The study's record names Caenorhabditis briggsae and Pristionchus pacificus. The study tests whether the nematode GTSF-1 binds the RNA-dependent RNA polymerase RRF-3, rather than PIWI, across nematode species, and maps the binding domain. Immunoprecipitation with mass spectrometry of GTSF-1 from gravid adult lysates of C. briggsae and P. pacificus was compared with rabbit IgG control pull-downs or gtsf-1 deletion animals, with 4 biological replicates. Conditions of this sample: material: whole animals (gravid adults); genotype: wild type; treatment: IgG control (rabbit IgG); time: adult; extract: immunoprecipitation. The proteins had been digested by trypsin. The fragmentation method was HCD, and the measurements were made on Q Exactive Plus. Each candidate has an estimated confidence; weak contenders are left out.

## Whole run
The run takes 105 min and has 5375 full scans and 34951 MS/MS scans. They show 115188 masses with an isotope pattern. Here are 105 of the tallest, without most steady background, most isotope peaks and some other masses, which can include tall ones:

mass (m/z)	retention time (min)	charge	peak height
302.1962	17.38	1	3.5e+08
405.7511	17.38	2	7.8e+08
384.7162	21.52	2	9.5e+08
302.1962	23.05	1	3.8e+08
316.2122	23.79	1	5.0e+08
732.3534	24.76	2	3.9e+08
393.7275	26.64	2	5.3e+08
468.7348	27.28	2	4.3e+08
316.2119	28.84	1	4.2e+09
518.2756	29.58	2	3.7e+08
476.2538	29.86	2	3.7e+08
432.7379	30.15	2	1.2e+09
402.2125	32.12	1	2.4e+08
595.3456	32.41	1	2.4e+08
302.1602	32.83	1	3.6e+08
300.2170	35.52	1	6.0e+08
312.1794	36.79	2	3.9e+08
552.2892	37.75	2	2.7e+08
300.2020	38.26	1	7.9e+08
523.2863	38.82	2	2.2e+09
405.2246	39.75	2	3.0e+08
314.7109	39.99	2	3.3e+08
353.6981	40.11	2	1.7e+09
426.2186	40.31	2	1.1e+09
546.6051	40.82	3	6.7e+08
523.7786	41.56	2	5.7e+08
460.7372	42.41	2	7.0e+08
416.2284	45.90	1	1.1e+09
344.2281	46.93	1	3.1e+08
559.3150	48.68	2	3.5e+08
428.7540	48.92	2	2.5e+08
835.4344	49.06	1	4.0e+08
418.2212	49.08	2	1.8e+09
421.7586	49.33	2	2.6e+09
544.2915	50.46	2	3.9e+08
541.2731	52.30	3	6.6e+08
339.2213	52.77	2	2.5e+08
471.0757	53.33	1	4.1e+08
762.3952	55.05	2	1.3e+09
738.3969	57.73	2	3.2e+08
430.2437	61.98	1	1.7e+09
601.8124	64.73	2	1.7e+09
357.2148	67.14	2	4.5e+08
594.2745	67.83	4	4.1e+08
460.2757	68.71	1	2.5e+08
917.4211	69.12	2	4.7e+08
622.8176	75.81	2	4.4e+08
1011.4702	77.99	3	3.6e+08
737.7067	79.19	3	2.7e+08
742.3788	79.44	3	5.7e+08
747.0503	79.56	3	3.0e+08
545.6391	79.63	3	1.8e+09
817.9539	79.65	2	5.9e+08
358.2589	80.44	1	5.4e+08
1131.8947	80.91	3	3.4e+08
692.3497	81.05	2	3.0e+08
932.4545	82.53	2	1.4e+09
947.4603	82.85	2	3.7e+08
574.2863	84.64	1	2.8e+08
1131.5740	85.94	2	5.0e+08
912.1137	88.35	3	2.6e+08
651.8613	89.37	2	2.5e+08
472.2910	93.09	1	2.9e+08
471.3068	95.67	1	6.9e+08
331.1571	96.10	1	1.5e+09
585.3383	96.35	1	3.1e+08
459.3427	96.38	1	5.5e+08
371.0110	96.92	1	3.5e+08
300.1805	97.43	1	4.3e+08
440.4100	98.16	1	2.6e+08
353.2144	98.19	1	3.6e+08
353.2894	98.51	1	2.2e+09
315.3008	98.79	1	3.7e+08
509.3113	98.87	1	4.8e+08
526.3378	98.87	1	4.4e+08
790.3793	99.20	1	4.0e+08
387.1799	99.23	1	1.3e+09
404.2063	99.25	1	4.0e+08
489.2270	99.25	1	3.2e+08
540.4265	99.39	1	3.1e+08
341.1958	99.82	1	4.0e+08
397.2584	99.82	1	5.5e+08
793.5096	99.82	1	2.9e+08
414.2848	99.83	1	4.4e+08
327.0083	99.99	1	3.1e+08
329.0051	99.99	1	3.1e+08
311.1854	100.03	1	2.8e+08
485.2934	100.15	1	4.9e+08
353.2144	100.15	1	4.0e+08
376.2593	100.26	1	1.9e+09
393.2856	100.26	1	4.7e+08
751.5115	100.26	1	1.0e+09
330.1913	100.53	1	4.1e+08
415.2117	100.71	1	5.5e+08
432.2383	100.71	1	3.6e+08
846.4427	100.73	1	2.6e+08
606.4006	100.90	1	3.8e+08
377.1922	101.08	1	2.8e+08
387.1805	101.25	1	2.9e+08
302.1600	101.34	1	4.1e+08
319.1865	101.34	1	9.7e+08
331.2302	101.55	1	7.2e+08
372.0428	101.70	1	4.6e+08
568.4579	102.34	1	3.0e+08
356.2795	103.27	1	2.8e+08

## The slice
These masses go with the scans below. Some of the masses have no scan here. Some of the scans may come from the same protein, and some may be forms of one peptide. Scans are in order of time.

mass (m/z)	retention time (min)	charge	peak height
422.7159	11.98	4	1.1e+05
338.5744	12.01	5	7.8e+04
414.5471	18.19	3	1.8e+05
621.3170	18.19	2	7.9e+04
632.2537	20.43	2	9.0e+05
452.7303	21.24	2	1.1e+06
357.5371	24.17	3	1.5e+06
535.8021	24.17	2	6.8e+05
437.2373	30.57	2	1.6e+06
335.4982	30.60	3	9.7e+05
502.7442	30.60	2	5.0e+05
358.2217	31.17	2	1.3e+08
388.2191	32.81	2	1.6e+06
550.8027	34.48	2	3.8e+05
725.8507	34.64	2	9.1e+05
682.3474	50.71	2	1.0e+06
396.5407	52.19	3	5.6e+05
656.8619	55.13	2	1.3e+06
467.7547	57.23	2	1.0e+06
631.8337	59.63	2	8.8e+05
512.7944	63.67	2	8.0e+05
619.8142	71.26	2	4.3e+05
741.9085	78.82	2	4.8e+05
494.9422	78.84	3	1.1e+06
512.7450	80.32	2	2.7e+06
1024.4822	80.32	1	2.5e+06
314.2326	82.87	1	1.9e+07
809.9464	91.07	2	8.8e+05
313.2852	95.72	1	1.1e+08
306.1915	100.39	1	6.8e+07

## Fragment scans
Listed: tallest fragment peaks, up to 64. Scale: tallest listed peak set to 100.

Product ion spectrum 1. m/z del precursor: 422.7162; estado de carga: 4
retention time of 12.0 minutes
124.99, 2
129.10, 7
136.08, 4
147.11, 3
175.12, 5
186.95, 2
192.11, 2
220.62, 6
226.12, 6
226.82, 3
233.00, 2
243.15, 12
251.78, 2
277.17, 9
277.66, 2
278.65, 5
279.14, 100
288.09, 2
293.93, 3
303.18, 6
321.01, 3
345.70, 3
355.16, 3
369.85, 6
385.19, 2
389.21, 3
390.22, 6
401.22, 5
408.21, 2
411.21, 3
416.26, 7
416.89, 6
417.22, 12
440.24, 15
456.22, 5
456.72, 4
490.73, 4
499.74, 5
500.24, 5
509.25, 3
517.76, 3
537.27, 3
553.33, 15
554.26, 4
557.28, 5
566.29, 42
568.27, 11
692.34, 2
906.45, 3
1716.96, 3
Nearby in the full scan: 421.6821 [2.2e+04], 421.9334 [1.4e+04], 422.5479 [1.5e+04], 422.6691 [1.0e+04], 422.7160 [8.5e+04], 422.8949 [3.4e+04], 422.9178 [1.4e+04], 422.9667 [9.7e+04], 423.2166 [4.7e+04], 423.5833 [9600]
Match: RREDPQESHLHQR
Chance of being right: 99%
Explained peaks: b4(2+) at 279.14 | y9(2+) at 566.29 | y3 at 440.24 | y4 at 553.33 | b9(2+) at 568.27 | y4(2+) at 277.17 | y2 at 303.18 | y3(2+) at 220.62 | int PQ at 226.12 | y1 at 175.12 | b4 at 557.28 | b7(2+) at 456.22 | b8(2+) iso1 at 500.24 | b8(2+) at 499.74 | b8-H2O(2+) at 490.73 | y6(2+) at 389.21 | y7 at 906.45 | y8-NH3(2+) at 509.25 | y8(2+) at 517.76 | y5(2+) at 345.70 | int PQE at 355.16 | int PQESHL at 692.34

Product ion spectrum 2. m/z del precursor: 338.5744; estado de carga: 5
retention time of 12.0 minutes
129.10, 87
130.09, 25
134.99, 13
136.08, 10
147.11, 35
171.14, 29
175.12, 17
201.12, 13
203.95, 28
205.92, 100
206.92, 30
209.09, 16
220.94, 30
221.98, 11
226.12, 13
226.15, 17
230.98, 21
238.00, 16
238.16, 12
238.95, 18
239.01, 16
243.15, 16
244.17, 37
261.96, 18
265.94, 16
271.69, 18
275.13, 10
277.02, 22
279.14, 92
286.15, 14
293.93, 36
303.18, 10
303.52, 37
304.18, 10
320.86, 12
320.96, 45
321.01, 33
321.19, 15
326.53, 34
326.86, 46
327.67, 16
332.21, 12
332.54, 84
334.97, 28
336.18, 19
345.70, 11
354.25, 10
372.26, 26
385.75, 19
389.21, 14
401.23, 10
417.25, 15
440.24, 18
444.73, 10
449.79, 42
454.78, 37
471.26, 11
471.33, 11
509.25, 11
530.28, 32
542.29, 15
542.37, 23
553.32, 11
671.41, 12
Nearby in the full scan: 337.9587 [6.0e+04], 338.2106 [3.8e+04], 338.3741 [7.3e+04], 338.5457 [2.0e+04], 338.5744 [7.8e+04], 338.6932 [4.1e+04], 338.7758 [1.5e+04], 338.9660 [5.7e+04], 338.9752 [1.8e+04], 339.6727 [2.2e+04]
Match: RREDPQESHLHQR as its M+1 isotope
Chance of being right: 99%
Explained peaks: b4(2+) at 279.14 | prec-NH3(5+) at 334.97 | y3 at 440.24 | y1 at 175.12 | b5(2+) at 327.67 | y6(2+) at 389.21 | y2-NH3 at 286.15 | y5(2+) at 345.70 | y8-NH3(2+) at 509.25 | y4 at 553.32 | y2 at 303.18 | y7-H2O(2+) at 444.73

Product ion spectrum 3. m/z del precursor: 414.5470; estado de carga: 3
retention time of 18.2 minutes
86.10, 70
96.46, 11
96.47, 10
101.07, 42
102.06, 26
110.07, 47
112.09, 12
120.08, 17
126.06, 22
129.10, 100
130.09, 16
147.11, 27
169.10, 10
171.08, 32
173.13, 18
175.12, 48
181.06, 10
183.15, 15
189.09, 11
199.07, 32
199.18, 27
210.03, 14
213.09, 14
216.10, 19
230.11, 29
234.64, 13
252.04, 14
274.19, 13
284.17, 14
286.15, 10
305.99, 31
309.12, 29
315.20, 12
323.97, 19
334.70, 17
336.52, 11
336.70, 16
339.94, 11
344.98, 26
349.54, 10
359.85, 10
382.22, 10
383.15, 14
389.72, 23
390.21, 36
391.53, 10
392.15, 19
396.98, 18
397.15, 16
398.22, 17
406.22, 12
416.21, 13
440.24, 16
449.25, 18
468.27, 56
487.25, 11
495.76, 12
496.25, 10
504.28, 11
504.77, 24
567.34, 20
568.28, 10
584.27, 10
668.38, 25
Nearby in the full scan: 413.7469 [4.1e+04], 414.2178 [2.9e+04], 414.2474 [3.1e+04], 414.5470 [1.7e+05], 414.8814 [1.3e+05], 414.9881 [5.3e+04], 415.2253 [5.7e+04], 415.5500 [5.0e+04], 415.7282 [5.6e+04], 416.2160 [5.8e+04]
Match: ESQTQTVGHVR
Chance of being right: 99%
Explained peaks: y4 at 468.27 | y1 at 175.12 | immonium H at 110.07 | immonium Q at 101.07 | y7-NH3(2+) at 390.21 | b2-H2O at 199.07 | a1 at 102.06 | y6 at 668.38 | y9-NH3(2+) at 504.77 | y7-H2O(2+) at 389.72 | y5 at 567.34 | y8(2+) at 449.25 | y6(2+) at 334.70 | y8-H2O(2+) at 440.24 | y5(2+) at 284.17 | y4(2+) at 234.64 | y2 at 274.19 | immonium R-NH3 at 112.09 | a2 at 189.09 | y9-H2O(2+) at 504.28

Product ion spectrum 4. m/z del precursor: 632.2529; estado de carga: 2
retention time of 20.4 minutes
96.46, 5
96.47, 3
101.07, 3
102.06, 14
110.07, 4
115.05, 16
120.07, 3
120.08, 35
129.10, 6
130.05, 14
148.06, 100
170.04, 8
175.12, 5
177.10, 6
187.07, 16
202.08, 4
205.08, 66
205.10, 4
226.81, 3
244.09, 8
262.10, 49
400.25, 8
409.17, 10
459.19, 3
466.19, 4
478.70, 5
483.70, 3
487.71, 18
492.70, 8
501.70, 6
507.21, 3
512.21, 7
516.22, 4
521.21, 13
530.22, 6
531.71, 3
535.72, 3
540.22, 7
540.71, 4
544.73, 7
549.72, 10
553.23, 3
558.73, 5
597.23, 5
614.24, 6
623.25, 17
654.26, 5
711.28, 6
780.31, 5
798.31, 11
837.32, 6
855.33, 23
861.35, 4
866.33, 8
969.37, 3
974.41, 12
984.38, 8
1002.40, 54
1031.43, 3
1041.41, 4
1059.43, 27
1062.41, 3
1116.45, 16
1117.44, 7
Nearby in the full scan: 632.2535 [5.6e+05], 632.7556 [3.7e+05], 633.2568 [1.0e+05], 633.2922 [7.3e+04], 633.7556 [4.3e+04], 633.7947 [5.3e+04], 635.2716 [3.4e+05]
Match: unassigned

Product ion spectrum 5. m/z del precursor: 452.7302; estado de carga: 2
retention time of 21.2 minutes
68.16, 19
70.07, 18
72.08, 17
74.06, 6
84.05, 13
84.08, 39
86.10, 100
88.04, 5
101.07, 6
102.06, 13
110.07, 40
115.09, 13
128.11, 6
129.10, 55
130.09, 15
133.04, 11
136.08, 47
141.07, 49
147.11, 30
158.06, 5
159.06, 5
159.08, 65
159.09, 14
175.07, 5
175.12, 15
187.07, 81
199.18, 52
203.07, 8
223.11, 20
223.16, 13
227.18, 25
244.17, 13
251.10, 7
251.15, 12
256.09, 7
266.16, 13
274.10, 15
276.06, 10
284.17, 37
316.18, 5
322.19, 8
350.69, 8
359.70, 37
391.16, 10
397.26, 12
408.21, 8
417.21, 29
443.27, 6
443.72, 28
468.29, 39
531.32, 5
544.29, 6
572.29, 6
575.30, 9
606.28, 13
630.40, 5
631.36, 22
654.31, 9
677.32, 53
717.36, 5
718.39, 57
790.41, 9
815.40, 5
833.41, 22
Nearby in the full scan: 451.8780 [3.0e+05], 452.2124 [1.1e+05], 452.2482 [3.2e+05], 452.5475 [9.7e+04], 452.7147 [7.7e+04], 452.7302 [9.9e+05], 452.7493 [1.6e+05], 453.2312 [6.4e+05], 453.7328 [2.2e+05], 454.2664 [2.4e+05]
Match: ADSYALHK
Chance of being right: 99%
Explained peaks: immonium L/I at 86.10 | b2 at 187.07 | a2 at 159.08 | y6 at 718.39 | y1-H2O at 129.10 | immonium Y at 136.08 | immonium H at 110.07 | y4 at 468.29 | immonium K-NH3 at 84.08 | y2 at 284.17 | y6(2+) at 359.70 | y1 at 147.11 | y7(2+) at 417.21 | y5 at 631.36 | y7 at 833.41 | int SY-CO at 223.11 | y1-NH3 at 130.09 | b3 at 274.10 | y2-H2O at 266.16 | int LH-CO at 223.16 | y3 at 397.26 | int LH at 251.15 | y6-H2O(2+) at 350.69 | y7-H2O(2+) at 408.21 | int DS at 203.07 | int ALH at 322.19 | b3-H2O at 256.09 | int SY at 251.10 | y5(2+) at 316.18 | int DS-CO at 175.07 | immonium D at 88.04 | y7-H2O at 815.40

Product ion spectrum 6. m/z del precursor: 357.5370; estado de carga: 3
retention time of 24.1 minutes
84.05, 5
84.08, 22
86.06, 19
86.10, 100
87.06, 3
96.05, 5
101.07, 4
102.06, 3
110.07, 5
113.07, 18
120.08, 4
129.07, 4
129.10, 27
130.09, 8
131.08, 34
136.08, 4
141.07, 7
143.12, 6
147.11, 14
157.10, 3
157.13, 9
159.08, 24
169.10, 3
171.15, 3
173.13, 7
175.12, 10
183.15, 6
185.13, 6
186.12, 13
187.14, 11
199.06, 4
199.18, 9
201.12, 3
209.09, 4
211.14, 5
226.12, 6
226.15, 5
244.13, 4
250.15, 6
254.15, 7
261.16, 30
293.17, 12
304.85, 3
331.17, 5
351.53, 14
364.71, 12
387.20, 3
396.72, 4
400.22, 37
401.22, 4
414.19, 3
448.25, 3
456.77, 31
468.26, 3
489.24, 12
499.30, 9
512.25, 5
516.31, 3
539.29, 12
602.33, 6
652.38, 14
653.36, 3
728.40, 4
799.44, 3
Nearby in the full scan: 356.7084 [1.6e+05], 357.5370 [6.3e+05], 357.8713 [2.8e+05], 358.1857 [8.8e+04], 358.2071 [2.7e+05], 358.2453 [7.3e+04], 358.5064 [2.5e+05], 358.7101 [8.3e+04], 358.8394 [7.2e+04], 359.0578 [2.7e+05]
Match: GTLAVRPDNK
Chance of being right: 99%
Explained peaks: immonium L/I at 86.10 | y7(2+) at 400.22 | y2(2+) at 131.08 | y8(2+) at 456.77 | y2 at 261.16 | y1-H2O at 129.10 | b2 at 159.08 | immonium K-NH3 at 84.08 | prec-H2O(3+) at 351.53 | y1 at 147.11 | y6(2+) at 364.71 | int LA-CO at 157.13 | y1-NH3 at 130.09 | b2-H2O at 141.07 | b3-H2O at 254.15 | int LA at 185.13 | y2-NH3 at 244.13 | y6 at 728.40 | b8-H2O(2+) at 396.72 | y7 at 799.44 | immonium N at 87.06 | y8(3+) at 304.85 | int VRPD at 468.26 | y8-NH3(2+) at 448.25

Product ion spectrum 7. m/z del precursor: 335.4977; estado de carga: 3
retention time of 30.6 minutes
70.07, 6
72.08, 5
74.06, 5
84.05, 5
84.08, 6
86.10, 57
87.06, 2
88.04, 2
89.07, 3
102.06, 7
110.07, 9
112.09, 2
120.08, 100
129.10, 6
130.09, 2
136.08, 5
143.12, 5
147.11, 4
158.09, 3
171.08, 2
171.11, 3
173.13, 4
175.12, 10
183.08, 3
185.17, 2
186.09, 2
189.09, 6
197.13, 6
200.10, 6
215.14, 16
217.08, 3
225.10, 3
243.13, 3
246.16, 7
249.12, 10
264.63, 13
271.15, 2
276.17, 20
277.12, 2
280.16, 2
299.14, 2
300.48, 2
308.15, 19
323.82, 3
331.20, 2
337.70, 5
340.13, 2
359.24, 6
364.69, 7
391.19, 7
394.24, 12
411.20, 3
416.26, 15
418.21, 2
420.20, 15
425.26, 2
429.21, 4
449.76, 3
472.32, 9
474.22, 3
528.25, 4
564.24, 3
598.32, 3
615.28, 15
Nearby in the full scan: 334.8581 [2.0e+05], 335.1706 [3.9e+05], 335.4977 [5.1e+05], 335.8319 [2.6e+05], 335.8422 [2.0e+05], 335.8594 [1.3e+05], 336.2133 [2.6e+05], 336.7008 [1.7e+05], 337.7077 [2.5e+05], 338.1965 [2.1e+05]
Match: FEISHDTR
Chance of being right: 99%
Explained peaks: immonium F at 120.08 | immonium L/I at 86.10 | y2 at 276.17 | y5(2+) at 308.15 | int EI-CO at 215.14 | y5 at 615.28 | y7-H2O(2+) at 420.20 | y4(2+) at 264.63 | y1 at 175.12 | a2 at 249.12 | immonium H at 110.07 | y6(2+) at 364.69 | y3 at 391.19 | immonium E at 102.06 | int DT-CO at 189.09 | immonium E-H2O at 84.05 | immonium T at 74.06 | y7(2+) at 429.21 | y4 at 528.25 | y1-NH3 at 158.09 | int EI at 243.13 | int DT at 217.08 | int SH at 225.10 | immonium R-NH3 at 112.09 | b2 at 277.12 | y5-H2O(2+) at 299.14 | int SHD at 340.13 | immonium D at 88.04

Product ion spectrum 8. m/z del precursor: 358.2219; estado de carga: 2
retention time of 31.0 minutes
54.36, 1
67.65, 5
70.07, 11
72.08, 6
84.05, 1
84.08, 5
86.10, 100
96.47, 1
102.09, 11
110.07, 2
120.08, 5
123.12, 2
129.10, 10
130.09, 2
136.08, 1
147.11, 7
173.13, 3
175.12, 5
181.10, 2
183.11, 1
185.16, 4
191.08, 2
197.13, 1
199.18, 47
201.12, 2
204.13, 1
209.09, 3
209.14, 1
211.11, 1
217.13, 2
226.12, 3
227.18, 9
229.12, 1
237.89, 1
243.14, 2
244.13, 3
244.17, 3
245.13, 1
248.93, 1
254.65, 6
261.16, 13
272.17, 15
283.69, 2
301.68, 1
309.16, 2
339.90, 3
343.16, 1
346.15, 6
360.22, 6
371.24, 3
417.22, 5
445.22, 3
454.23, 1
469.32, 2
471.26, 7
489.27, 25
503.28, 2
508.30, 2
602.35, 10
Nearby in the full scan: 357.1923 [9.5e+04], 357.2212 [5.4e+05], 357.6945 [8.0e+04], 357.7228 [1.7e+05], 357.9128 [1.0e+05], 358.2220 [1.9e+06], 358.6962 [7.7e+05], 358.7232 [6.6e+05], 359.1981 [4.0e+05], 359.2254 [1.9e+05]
Match: ILEGVGK
Chance of being right: 55%
Close rivals: LLEGGVK (confidence 10%); ILEAAAK (confidence 5%); none of these (confidence 30%)
More than one sequence is compatible with the scan.
Explained peaks, assuming the first: immonium L/I at 86.10 | a2 at 199.18 | y5 at 489.27 | y6 at 602.35 | y1-H2O at 129.10 | b2 at 227.18 | y5-H2O at 471.26 | y1 at 147.11 | immonium V at 72.08 | y4 at 360.22 | immonium K-NH3 at 84.08 | y1-NH3 at 130.09 | int LE at 243.14 | int EGVG at 343.16 | y6(2+) at 301.68 | y2 at 204.13 | immonium E-H2O at 84.05

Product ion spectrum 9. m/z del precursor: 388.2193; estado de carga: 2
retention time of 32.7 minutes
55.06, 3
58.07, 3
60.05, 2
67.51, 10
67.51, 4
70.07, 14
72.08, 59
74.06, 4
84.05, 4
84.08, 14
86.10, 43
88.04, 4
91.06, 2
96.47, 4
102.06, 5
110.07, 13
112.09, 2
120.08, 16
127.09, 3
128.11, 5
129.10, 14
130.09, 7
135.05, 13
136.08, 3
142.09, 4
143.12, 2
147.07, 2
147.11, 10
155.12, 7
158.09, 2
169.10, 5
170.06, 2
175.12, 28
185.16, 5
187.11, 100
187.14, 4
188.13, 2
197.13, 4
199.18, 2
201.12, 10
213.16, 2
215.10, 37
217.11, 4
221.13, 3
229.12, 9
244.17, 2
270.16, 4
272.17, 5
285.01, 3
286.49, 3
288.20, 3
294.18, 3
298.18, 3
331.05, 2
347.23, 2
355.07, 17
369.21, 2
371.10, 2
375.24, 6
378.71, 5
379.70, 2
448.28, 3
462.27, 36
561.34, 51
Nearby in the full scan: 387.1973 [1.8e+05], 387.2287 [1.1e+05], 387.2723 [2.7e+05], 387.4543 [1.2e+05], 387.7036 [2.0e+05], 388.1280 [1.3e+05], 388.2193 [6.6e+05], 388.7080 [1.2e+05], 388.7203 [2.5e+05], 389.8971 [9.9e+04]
Match: DVVSTVR
Chance of being right: 55%
Close rivals: none of these (confidence 45%)
Explained peaks: a2 at 187.11 | immonium V at 72.08 | y5 at 561.34 | b2 at 215.10 | y4 at 462.27 | y1 at 175.12 | int TV at 201.12 | y3 at 375.24 | immonium T at 74.06 | a1 at 88.04 | y1-NH3 at 158.09 | immonium S at 60.05 | immonium R-NH3 at 112.09

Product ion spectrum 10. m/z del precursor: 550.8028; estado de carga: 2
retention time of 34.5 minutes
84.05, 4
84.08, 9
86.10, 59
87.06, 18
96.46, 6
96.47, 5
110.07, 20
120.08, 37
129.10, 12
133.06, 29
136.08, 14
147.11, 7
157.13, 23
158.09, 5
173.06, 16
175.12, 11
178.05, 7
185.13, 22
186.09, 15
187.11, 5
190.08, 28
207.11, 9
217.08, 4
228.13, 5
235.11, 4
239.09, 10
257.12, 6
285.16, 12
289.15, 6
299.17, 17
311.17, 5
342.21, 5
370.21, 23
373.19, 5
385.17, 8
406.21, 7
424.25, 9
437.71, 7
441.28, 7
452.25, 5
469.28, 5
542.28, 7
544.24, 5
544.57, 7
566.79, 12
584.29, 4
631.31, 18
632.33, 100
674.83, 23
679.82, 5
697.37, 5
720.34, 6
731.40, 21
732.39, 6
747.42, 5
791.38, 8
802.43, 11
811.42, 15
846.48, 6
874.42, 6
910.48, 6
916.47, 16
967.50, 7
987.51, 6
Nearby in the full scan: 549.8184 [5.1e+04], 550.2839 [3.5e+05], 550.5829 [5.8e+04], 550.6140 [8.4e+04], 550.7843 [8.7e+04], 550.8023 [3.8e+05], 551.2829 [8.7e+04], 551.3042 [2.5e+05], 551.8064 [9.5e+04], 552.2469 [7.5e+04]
Match: LANAVPSAETK
Chance of being right: 99%
Explained peaks: y6 at 632.33 | immonium L/I at 86.10 | a2 at 157.13 | b4 at 370.21 | b2 at 185.13 | y7 at 731.40 | immonium N at 87.06 | b3 at 299.17 | y9 at 916.47 | int NAV at 285.16 | y1-H2O at 129.10 | y8 at 802.43 | immonium K-NH3 at 84.08 | int PSAE at 385.17 | y1 at 147.11 | a5 at 441.28 | int ANA at 257.12 | y10 at 987.51 | a4 at 342.21 | b5-NH3 at 452.25 | b5 at 469.28 | immonium E-H2O at 84.05

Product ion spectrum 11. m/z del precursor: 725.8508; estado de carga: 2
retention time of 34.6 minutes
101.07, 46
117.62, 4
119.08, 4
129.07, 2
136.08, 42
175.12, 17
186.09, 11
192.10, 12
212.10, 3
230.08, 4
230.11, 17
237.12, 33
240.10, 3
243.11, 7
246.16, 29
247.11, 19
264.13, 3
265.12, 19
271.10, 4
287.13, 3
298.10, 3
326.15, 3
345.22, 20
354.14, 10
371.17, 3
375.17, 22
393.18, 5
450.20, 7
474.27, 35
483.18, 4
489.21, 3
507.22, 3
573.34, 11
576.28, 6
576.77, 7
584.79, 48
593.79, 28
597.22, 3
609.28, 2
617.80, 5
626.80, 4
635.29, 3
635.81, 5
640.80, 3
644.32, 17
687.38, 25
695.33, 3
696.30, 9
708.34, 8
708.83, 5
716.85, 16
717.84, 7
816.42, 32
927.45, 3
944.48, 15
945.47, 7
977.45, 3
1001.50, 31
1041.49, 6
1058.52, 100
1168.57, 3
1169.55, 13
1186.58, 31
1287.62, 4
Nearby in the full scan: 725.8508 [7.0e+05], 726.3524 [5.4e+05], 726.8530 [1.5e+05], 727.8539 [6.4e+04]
Match: YTQGGQENVEVAR
Chance of being right: 99%
Explained peaks: y10 at 1058.52 | y11-H2O(2+) at 584.79 | immonium Q at 101.07 | immonium Y at 136.08 | y4 at 474.27 | a2 at 237.12 | y7 at 816.42 | y11 at 1186.58 | y9 at 1001.50 | y2 at 246.16 | y11(2+) at 593.79 | y6 at 687.38 | b3-H2O at 375.17 | y3 at 345.22 | b2 at 265.12 | b2-H2O at 247.11 | int TQ at 230.11 | y1 at 175.12 | y12(2+) at 644.32 | prec-H2O(2+) at 716.85 | y8 at 944.48 | y11-NH3 at 1169.55 | y5 at 573.34 | int QG at 186.09 | int QGG at 243.11 | b4 at 450.20 | y10-NH3 at 1041.49 | y12-NH3(2+) at 635.81 | b3 at 393.18 | int QGGQ at 371.17 | y8-NH3 at 927.45 | int TQG at 287.13 | y11-H2O at 1168.57 | int TQ-H2O at 212.10 | b5-H2O at 489.21 | b5 at 507.22

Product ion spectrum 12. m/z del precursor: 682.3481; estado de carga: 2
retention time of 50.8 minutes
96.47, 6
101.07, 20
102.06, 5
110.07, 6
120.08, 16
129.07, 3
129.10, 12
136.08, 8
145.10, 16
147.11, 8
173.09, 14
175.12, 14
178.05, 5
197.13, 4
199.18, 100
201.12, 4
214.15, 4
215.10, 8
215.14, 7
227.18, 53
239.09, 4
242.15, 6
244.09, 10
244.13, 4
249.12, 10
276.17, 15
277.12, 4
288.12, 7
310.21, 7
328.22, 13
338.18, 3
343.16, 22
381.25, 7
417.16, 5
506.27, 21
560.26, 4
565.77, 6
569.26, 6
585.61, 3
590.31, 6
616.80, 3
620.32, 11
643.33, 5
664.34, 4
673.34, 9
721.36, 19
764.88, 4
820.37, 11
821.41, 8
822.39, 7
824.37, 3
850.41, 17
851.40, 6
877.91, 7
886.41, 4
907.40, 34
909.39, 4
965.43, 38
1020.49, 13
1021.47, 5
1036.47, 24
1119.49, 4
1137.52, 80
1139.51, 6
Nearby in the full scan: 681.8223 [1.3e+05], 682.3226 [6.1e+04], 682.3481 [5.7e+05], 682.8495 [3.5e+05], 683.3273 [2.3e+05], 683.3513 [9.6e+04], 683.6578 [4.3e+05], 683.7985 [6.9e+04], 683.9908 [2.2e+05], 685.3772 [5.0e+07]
Match: LITADETNPAYR
Chance of being right: 99%
Explained peaks: a2 at 199.18 | y10 at 1137.52 | b2 at 227.18 | y8 at 965.43 | y9 at 1036.47 | y4 at 506.27 | y6 at 721.36 | y7 at 850.41 | int TA-CO at 145.10 | int TA at 173.09 | y1 at 175.12 | b3 at 328.22 | y5 at 620.32 | prec-H2O(2+) at 673.34 | immonium Y at 136.08 | int IT at 215.14 | b3-H2O at 310.21 | int TAD at 288.12 | b4-H2O at 381.25 | y10(2+) at 569.26 | int TADE at 417.16 | b6 at 643.33 | immonium E at 102.06 | y10-H2O(2+) at 560.26 | int IT-H2O at 197.13 | y11-H2O(2+) at 616.80 | y2 at 338.18

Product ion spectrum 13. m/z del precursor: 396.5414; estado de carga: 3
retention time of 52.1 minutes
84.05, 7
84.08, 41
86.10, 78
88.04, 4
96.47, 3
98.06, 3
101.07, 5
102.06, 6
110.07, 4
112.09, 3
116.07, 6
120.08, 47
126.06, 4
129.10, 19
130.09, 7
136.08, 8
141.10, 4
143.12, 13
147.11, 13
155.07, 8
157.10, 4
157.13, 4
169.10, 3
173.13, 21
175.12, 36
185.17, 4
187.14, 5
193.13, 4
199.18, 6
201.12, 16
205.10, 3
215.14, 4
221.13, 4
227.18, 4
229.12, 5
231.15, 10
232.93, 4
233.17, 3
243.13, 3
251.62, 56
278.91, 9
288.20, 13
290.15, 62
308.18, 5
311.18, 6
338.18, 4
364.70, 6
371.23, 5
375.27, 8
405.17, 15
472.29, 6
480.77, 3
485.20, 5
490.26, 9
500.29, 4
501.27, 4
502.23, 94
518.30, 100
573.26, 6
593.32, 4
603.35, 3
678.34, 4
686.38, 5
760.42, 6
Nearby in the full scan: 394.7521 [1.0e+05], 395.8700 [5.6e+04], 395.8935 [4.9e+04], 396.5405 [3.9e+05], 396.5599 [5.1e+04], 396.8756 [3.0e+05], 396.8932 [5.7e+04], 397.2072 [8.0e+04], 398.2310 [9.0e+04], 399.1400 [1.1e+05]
Match: KIEFPAPDDR
Chance of being right: 99%
Explained peaks: b4 at 518.30 | y4 at 502.23 | immonium L/I at 86.10 | y2 at 290.15 | y4(2+) at 251.62 | immonium F at 120.08 | immonium K-NH3 at 84.08 | y1 at 175.12 | y3 at 405.17 | immonium E-H2O at 84.05 | y5 at 573.26 | immonium E at 102.06 | y4-NH3 at 485.20 | b3 at 371.23 | b5(2+) at 308.18 | b6 at 686.38 | b4-NH3 at 501.27 | int PA-CO at 141.10 | b4-H2O at 500.29 | immonium D at 88.04 | int IE-CO at 215.14 | int PA at 169.10 | immonium R-NH3 at 112.09 | int IE at 243.13

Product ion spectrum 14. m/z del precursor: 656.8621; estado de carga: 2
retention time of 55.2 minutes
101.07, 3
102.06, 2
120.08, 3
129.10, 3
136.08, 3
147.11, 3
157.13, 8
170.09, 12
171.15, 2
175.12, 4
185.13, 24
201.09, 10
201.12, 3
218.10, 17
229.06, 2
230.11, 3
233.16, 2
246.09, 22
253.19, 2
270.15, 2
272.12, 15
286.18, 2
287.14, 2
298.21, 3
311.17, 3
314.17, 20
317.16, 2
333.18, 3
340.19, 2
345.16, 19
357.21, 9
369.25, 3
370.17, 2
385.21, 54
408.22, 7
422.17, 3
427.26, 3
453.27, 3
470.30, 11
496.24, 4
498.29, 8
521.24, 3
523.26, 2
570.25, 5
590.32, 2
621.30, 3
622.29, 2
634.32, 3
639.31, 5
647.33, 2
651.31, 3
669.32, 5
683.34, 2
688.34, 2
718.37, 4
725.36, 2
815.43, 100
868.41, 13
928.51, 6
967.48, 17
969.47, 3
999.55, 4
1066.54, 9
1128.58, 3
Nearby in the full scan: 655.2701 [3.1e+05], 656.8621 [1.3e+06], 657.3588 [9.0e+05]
Match: IAEAIPGASGAEVK
Chance of being right: 99%
Explained peaks: y9 at 815.43 | b4 at 385.21 | b2 at 185.13 | b3 at 314.17 | int AEA at 272.12 | a5 at 470.30 | int AE at 201.09 | y3-H2O at 357.21 | b5 at 498.29 | a2 at 157.13 | y9(2+) at 408.22 | y10 at 928.51 | y11 at 999.55 | y8 at 718.37 | y12 at 1128.58 | y1-H2O at 129.10 | y1 at 147.11 | int PGASG at 370.17 | int ASGA at 287.14 | y6 at 590.32 | a3 at 286.18 | immonium E at 102.06
Probable co-eluting peptide: NMVVGESVYGEK, charge 2, m/z 656.32; its peaks: b2 at 246.09 | y3 at 333.18 | b3 at 345.16 | y4 at 496.24 | y8 at 868.41 | y9 at 967.48 | y10 at 1066.54

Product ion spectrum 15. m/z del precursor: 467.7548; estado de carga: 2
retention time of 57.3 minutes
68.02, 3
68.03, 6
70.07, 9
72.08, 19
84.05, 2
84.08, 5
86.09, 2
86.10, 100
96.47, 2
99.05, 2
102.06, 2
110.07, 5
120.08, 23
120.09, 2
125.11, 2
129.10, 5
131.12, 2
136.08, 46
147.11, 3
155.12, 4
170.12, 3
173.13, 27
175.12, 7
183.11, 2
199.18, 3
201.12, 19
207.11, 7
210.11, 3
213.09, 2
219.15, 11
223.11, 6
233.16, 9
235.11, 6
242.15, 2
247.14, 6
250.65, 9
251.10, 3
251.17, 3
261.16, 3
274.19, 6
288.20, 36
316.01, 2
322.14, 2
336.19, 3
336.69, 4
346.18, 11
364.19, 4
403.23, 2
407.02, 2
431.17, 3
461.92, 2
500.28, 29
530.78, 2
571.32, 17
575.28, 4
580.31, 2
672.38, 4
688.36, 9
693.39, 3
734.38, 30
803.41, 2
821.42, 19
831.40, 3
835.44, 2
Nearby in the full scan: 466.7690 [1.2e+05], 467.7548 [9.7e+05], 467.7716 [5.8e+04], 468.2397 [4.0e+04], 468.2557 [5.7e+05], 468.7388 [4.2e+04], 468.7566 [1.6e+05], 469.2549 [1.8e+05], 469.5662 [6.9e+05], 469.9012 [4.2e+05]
Match: LSYAPDLR
Chance of being right: 99%
Explained peaks: immonium L/I at 86.10 | immonium Y at 136.08 | y2 at 288.20 | y6 at 734.38 | y4 at 500.28 | a2 at 173.13 | b2 at 201.12 | y7 at 821.42 | y5 at 571.32 | b3-H2O at 346.18 | y4(2+) at 250.65 | immonium P at 70.07 | y1 at 175.12 | int YA-CO at 207.11 | int SY-CO at 223.11 | int YA at 235.11 | b3 at 364.19 | int SY at 251.10 | a3 at 336.19 | b2-H2O at 183.11 | y3 at 403.23 | int SYA at 322.14 | y7-H2O at 803.41 | int PD at 213.09

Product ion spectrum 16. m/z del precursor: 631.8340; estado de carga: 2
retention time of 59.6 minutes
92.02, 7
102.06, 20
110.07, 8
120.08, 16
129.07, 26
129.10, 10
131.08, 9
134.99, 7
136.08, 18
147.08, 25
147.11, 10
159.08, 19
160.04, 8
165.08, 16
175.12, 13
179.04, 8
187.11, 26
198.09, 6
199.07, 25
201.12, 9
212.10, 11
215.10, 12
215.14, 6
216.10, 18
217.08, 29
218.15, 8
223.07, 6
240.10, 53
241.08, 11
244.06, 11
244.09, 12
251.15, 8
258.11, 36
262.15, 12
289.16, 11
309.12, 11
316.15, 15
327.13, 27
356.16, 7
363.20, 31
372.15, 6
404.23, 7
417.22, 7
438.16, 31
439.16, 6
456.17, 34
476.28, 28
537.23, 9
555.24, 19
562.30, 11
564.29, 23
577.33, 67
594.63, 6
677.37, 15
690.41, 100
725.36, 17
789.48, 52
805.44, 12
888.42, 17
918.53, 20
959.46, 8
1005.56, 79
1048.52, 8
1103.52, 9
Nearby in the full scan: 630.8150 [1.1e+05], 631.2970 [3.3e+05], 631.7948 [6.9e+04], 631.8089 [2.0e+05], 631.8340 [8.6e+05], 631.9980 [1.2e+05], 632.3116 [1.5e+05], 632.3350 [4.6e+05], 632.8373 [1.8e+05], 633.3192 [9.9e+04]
Match: EQSEVLTLTSR
Chance of being right: 99%
Explained peaks: y6 at 690.41 | y9 at 1005.56 | y5 at 577.33 | b2-H2O at 240.10 | y7 at 789.48 | b2 at 258.11 | b4-H2O at 456.17 | y3 at 363.20 | int SE at 217.08 | y4 at 476.28 | b3-H2O at 327.13 | int SE-H2O at 199.07 | a1 at 102.06 | y8 at 918.53 | b5-H2O at 555.24 | int QS at 216.10 | int SEV at 316.15 | y1 at 175.12 | y2 at 262.15 | b2-NH3 at 241.08 | int LT at 215.14 | int QS-H2O at 198.09
Probable co-eluting peptide: DVNEQIFQGGR, charge 2, m/z 631.81; its peaks: b2 at 215.10 | y3 at 289.16 | y4 at 417.22 | y5 at 564.29 | y6 at 677.37 | y7 at 805.44 | y9 at 1048.52

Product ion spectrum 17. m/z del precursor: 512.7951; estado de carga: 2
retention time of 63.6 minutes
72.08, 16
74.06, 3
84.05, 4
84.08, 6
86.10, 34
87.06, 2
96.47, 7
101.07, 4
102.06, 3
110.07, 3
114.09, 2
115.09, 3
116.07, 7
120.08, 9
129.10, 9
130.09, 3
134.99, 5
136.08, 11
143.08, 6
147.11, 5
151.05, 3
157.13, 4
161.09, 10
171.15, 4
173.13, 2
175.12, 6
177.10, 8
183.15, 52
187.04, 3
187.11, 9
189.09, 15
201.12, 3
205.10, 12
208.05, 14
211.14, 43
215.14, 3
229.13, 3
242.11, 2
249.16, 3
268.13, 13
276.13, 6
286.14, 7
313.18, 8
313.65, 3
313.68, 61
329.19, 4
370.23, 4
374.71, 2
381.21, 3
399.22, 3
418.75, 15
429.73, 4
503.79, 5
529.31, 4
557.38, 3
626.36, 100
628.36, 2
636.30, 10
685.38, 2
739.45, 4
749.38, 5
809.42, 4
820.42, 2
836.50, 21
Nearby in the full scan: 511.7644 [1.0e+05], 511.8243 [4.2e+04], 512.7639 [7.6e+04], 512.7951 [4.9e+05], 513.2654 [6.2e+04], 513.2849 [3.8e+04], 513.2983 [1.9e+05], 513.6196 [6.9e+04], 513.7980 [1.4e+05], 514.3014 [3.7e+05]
Match: STPLPSLPGR
Chance of being right: 99%
Explained peaks: y6 at 626.36 | y6(2+) at 313.68 | int PL-CO at 183.15 | int PL at 211.14 | immonium L/I at 86.10 | y8 at 836.50 | y8(2+) at 418.75 | b2 at 189.09 | b3-H2O at 268.13 | a2 at 161.09 | b3 at 286.14 | y1 at 175.12 | prec-H2O(2+) at 503.79 | y7(2+) at 370.23 | y3 at 329.19 | y7 at 739.45 | y5 at 529.31 | int SL at 201.12 | b4-H2O at 381.21 | immonium T at 74.06 | b4 at 399.22 | int SL-CO at 173.13

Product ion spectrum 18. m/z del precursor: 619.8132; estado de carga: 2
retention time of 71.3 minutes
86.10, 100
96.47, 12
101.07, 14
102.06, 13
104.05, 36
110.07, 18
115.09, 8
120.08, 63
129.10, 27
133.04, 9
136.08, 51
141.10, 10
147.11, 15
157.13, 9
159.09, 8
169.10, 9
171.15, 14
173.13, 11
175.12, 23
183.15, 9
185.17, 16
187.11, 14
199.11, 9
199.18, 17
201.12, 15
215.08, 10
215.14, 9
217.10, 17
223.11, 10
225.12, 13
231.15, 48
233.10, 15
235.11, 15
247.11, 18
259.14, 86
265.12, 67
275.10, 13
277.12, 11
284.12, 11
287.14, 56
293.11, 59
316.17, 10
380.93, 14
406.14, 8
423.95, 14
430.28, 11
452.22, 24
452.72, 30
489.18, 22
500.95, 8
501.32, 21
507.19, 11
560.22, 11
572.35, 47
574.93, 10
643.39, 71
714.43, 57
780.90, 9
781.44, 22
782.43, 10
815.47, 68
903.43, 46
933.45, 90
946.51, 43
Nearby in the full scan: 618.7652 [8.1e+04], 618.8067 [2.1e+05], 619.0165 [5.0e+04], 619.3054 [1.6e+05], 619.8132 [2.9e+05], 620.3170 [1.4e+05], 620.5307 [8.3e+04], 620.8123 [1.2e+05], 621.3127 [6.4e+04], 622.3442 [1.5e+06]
Match: EYMTAAAAALAR
Chance of being right: 99%
Explained peaks: immonium L/I at 86.10 | y7 at 643.39 | y9 at 815.47 | a2 at 265.12 | b2 at 293.11 | y8 at 714.43 | immonium Y at 136.08 | y6 at 572.35 | y10 at 946.51 | immonium M at 104.05 | y1 at 175.12 | y5 at 501.32 | int MT at 233.10 | a1 at 102.06 | b2-H2O at 275.10 | y4 at 430.28 | b4-H2O at 507.19 | int MT-H2O at 215.08 | b3-H2O at 406.14

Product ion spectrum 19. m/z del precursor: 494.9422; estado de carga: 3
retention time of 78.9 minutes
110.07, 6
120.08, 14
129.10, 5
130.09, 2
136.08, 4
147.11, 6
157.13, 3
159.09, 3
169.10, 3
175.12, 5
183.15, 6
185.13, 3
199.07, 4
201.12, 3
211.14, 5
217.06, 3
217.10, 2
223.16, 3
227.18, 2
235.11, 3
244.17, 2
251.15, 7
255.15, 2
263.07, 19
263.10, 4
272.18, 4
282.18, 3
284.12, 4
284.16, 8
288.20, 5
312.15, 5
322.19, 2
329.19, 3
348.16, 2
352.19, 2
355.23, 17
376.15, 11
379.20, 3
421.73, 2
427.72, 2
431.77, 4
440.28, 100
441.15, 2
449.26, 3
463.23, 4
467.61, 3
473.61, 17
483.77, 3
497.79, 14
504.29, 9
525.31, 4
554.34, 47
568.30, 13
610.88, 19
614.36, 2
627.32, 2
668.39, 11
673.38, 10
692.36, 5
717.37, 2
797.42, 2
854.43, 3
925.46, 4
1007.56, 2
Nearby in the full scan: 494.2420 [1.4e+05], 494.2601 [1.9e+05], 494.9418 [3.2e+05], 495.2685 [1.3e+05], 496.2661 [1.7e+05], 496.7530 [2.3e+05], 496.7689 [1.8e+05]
Match: M[Oxidation]DILDPALLRPGR
Chance of being right: 99%
Explained peaks: y8(2+) at 440.28 | y10(2+) at 554.34 | y11(2+) at 610.88 | b2 at 263.07 | prec-CH4SO(3+) at 473.61 | y9(2+) at 497.79 | b3 at 376.15 | y12(2+) at 668.39 | b3-CH4SO at 312.15 | y1 at 175.12 | b2-CH4SO at 199.07 | int DPA at 284.12 | y8-NH3(2+) at 431.77 | y3 at 329.19 | int PA at 169.10 | int AL-CO at 157.13 | int AL at 185.13 | int PAL at 282.18 | int IL at 227.18 | a3 at 348.16

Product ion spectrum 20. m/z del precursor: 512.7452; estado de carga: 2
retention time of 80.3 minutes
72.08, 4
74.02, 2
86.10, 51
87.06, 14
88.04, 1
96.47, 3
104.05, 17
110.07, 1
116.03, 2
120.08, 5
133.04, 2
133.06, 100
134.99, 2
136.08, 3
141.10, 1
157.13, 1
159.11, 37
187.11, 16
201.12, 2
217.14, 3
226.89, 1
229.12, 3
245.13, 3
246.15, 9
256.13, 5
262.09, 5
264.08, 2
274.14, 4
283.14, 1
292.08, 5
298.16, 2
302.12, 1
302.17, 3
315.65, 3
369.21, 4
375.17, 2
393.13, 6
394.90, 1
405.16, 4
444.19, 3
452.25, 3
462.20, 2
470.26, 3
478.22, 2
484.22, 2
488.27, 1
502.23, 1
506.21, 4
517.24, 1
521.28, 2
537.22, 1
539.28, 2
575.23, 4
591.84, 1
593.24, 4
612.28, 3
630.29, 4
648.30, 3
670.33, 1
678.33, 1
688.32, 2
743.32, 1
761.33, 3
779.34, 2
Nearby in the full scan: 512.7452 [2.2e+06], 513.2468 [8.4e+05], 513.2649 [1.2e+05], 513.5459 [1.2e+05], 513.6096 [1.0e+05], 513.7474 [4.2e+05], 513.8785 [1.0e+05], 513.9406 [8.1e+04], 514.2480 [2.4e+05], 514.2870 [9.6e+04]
Match: SVSLTC[Carbamidomethyl]MIN
Chance of being right: 99%
Explained peaks: y1 at 133.06 | immonium L/I at 86.10 | a2 at 159.11 | immonium M at 104.05 | b2 at 187.11 | immonium N at 87.06 | y2 at 246.15 | int TC[Carbamidomethyl]M at 393.13 | int TC[Carbamidomethyl] at 262.09 | b3-H2O at 256.13 | int C[Carbamidomethyl]M at 292.08 | b3 at 274.14 | int LTC[Carbamidomethyl]M at 506.21 | b4-H2O at 369.21 | b6-H2O at 630.29 | int C[Carbamidomethyl]MI at 405.16 | immonium V at 72.08 | int MI-CO at 217.14 | b5-H2O at 470.26 | b6 at 648.30 | y2-NH3 at 229.12 | b7-H2O at 761.33 | int SLT at 302.17 | int MI at 245.13 | y1-NH3 at 116.03 | int C[Carbamidomethyl]M-CO at 264.08 | int SL at 201.12 | immonium C(cam) at 133.04 | b7 at 779.34 | int LTC[Carbamidomethyl] at 375.17 | y4 at 537.22 | b5 at 488.27

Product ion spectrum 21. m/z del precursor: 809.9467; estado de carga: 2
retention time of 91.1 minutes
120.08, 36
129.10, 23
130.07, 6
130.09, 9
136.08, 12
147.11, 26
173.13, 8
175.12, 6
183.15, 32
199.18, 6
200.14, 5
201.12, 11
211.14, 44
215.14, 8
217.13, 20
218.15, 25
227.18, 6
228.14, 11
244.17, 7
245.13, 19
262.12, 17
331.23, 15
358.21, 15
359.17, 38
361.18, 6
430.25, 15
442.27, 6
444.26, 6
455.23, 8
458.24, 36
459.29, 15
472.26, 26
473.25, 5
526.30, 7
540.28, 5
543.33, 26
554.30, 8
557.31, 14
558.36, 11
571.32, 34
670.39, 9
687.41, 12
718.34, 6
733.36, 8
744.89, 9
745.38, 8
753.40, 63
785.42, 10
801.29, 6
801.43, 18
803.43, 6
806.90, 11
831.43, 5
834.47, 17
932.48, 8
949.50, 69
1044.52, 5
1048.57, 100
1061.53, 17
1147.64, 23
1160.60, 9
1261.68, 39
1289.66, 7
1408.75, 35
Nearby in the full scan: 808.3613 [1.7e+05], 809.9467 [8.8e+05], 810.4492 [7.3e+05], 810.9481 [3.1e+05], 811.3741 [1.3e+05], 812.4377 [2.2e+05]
Match: LPFNVVDFEVQLAK
Chance of being right: 99%
Explained peaks: y9 at 1048.57 | y8 at 949.50 | y13(2+) at 753.40 | b2 at 211.14 | y11 at 1261.68 | int PFN at 359.17 | immonium F at 120.08 | int PFNV at 458.24 | y12 at 1408.75 | b5 at 571.32 | a2 at 183.15 | b4 at 472.26 | y1 at 147.11 | a5 at 543.33 | y2 at 218.15 | y1-H2O at 129.10 | y10 at 1147.64 | int PF-CO at 217.13 | int PF at 245.13 | prec-NH3(2+) at 801.43 | b9 at 1061.53 | y7 at 834.47 | int FN at 262.12 | y3 at 331.23 | y4 at 459.29 | b3 at 358.21 | int PFNVV at 557.31 | y6 at 687.41 | y2-NH3 at 201.12 | y5 at 558.36 | int VQ at 228.14 | b7 at 785.42 | b10 at 1160.60 | y1-NH3 at 130.09 | y13-NH3(2+) at 744.89 | b6 at 670.39 | b8 at 932.48 | b5-NH3 at 554.30 | b4-NH3 at 455.23 | int FNV at 361.18 | a4 at 444.26 | y4-NH3 at 442.27 | y2-H2O at 200.14

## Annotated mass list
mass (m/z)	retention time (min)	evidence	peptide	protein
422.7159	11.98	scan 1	RREDPQESHLHQR	DNA helicase (A0A8R1U6P2)
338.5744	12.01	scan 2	RREDPQESHLHQR as its M+1 isotope	DNA helicase (A0A8R1U6P2)
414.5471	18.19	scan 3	ESQTQTVGHVR	DNA helicase (A0A8R1U6P2)
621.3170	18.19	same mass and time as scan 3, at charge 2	ESQTQTVGHVR	DNA helicase (A0A8R1U6P2)
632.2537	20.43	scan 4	no label	-
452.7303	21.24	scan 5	ADSYALHK	26S proteasome regulatory subunit 8 (A0A8R1UCJ9)
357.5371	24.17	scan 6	GTLAVRPDNK	NADH-cytochrome b5 reductase (A0A2A6CG10)
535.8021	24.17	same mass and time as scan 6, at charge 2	GTLAVRPDNK	NADH-cytochrome b5 reductase (A0A2A6CG10)
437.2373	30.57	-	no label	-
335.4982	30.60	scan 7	FEISHDTR	NADH-cytochrome b5 reductase (A0A2A6CG10)
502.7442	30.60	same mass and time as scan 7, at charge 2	FEISHDTR	NADH-cytochrome b5 reductase (A0A2A6CG10)
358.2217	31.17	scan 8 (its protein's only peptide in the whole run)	ILEGVGK (uncertain)	E3 ubiquitin-protein ligase (A8WX52), if the peptide is right (rests on one peptide)
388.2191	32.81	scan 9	DVVSTVR (uncertain)	ornithine aminotransferase (A0A2A6BAX0), if the peptide is right
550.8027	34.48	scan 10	LANAVPSAETK	Dihydropyrimidine dehydrogenase [NADP(+)] (A0A2A6BF87)
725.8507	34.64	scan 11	YTQGGQENVEVAR	ER membrane protein complex subunit 2 (A0A2A6CZF7)
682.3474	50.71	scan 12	LITADETNPAYR	ER membrane protein complex subunit 2 (A0A2A6CZF7)
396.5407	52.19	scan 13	KIEFPAPDDR	26S proteasome regulatory subunit 8 (A0A8R1UCJ9)
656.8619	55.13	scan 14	IAEAIPGASGAEVK	26S proteasome regulatory subunit 8 (A0A8R1UCJ9)
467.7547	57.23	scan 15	LSYAPDLR	NADH-cytochrome b5 reductase (A0A2A6CG10)
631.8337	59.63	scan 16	EQSEVLTLTSR	ornithine aminotransferase (A0A2A6BAX0)
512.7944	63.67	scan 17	STPLPSLPGR	Dihydropyrimidine dehydrogenase [NADP(+)] (A0A2A6BF87)
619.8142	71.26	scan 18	EYMTAAAAALAR	ER membrane protein complex subunit 2 (A0A2A6CZF7)
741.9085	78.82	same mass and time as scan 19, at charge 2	M[Oxidation]DILDPALLRPGR	26S proteasome regulatory subunit 8 (A0A8R1UCJ9)
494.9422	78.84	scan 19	M[Oxidation]DILDPALLRPGR	26S proteasome regulatory subunit 8 (A0A8R1UCJ9)
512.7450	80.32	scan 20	SVSLTC[Carbamidomethyl]MIN	-
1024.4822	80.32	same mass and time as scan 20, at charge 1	SVSLTC[Carbamidomethyl]MIN	-
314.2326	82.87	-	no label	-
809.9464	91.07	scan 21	LPFNVVDFEVQLAK	Dihydropyrimidine dehydrogenase [NADP(+)] (A0A2A6BF87)
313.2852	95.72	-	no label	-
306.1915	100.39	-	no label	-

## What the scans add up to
- Scans 1, 2 and 3: 2 peptides of DNA helicase (WBGene00094533, A0A8R1U6P2, Pristionchus pacificus). These scans cover residues 292-302 and 890-902 of its 1109 residues.
- Scans 5, 13, 14 and 19: 4 peptides of 26S proteasome regulatory subunit 8 (WBGene00109406, A0A8R1UCJ9, Pristionchus pacificus). These scans cover residues 126-133, 306-318, 322-331 and 355-368 of its 414 residues.
- Scans 6, 7 and 15: 3 peptides of NADH-cytochrome b5 reductase (WBGene00101326, A0A2A6CG10, Pristionchus pacificus). These scans cover residues 80-87, 185-194 and 321-328 of its 331 residues.
- Scans 10, 17 and 21: 3 peptides of Dihydropyrimidine dehydrogenase [NADP(+)] (WBGene00115941, A0A2A6BF87, Pristionchus pacificus). These scans cover residues 68-78, 278-291 and 368-377 of its 1086 residues.
- Scans 11, 12 and 18: 3 peptides of ER membrane protein complex subunit 2 (WBGene00113426, A0A2A6CZF7, Pristionchus pacificus). These scans cover residues 114-125, 201-213 and 253-264 of its 295 residues.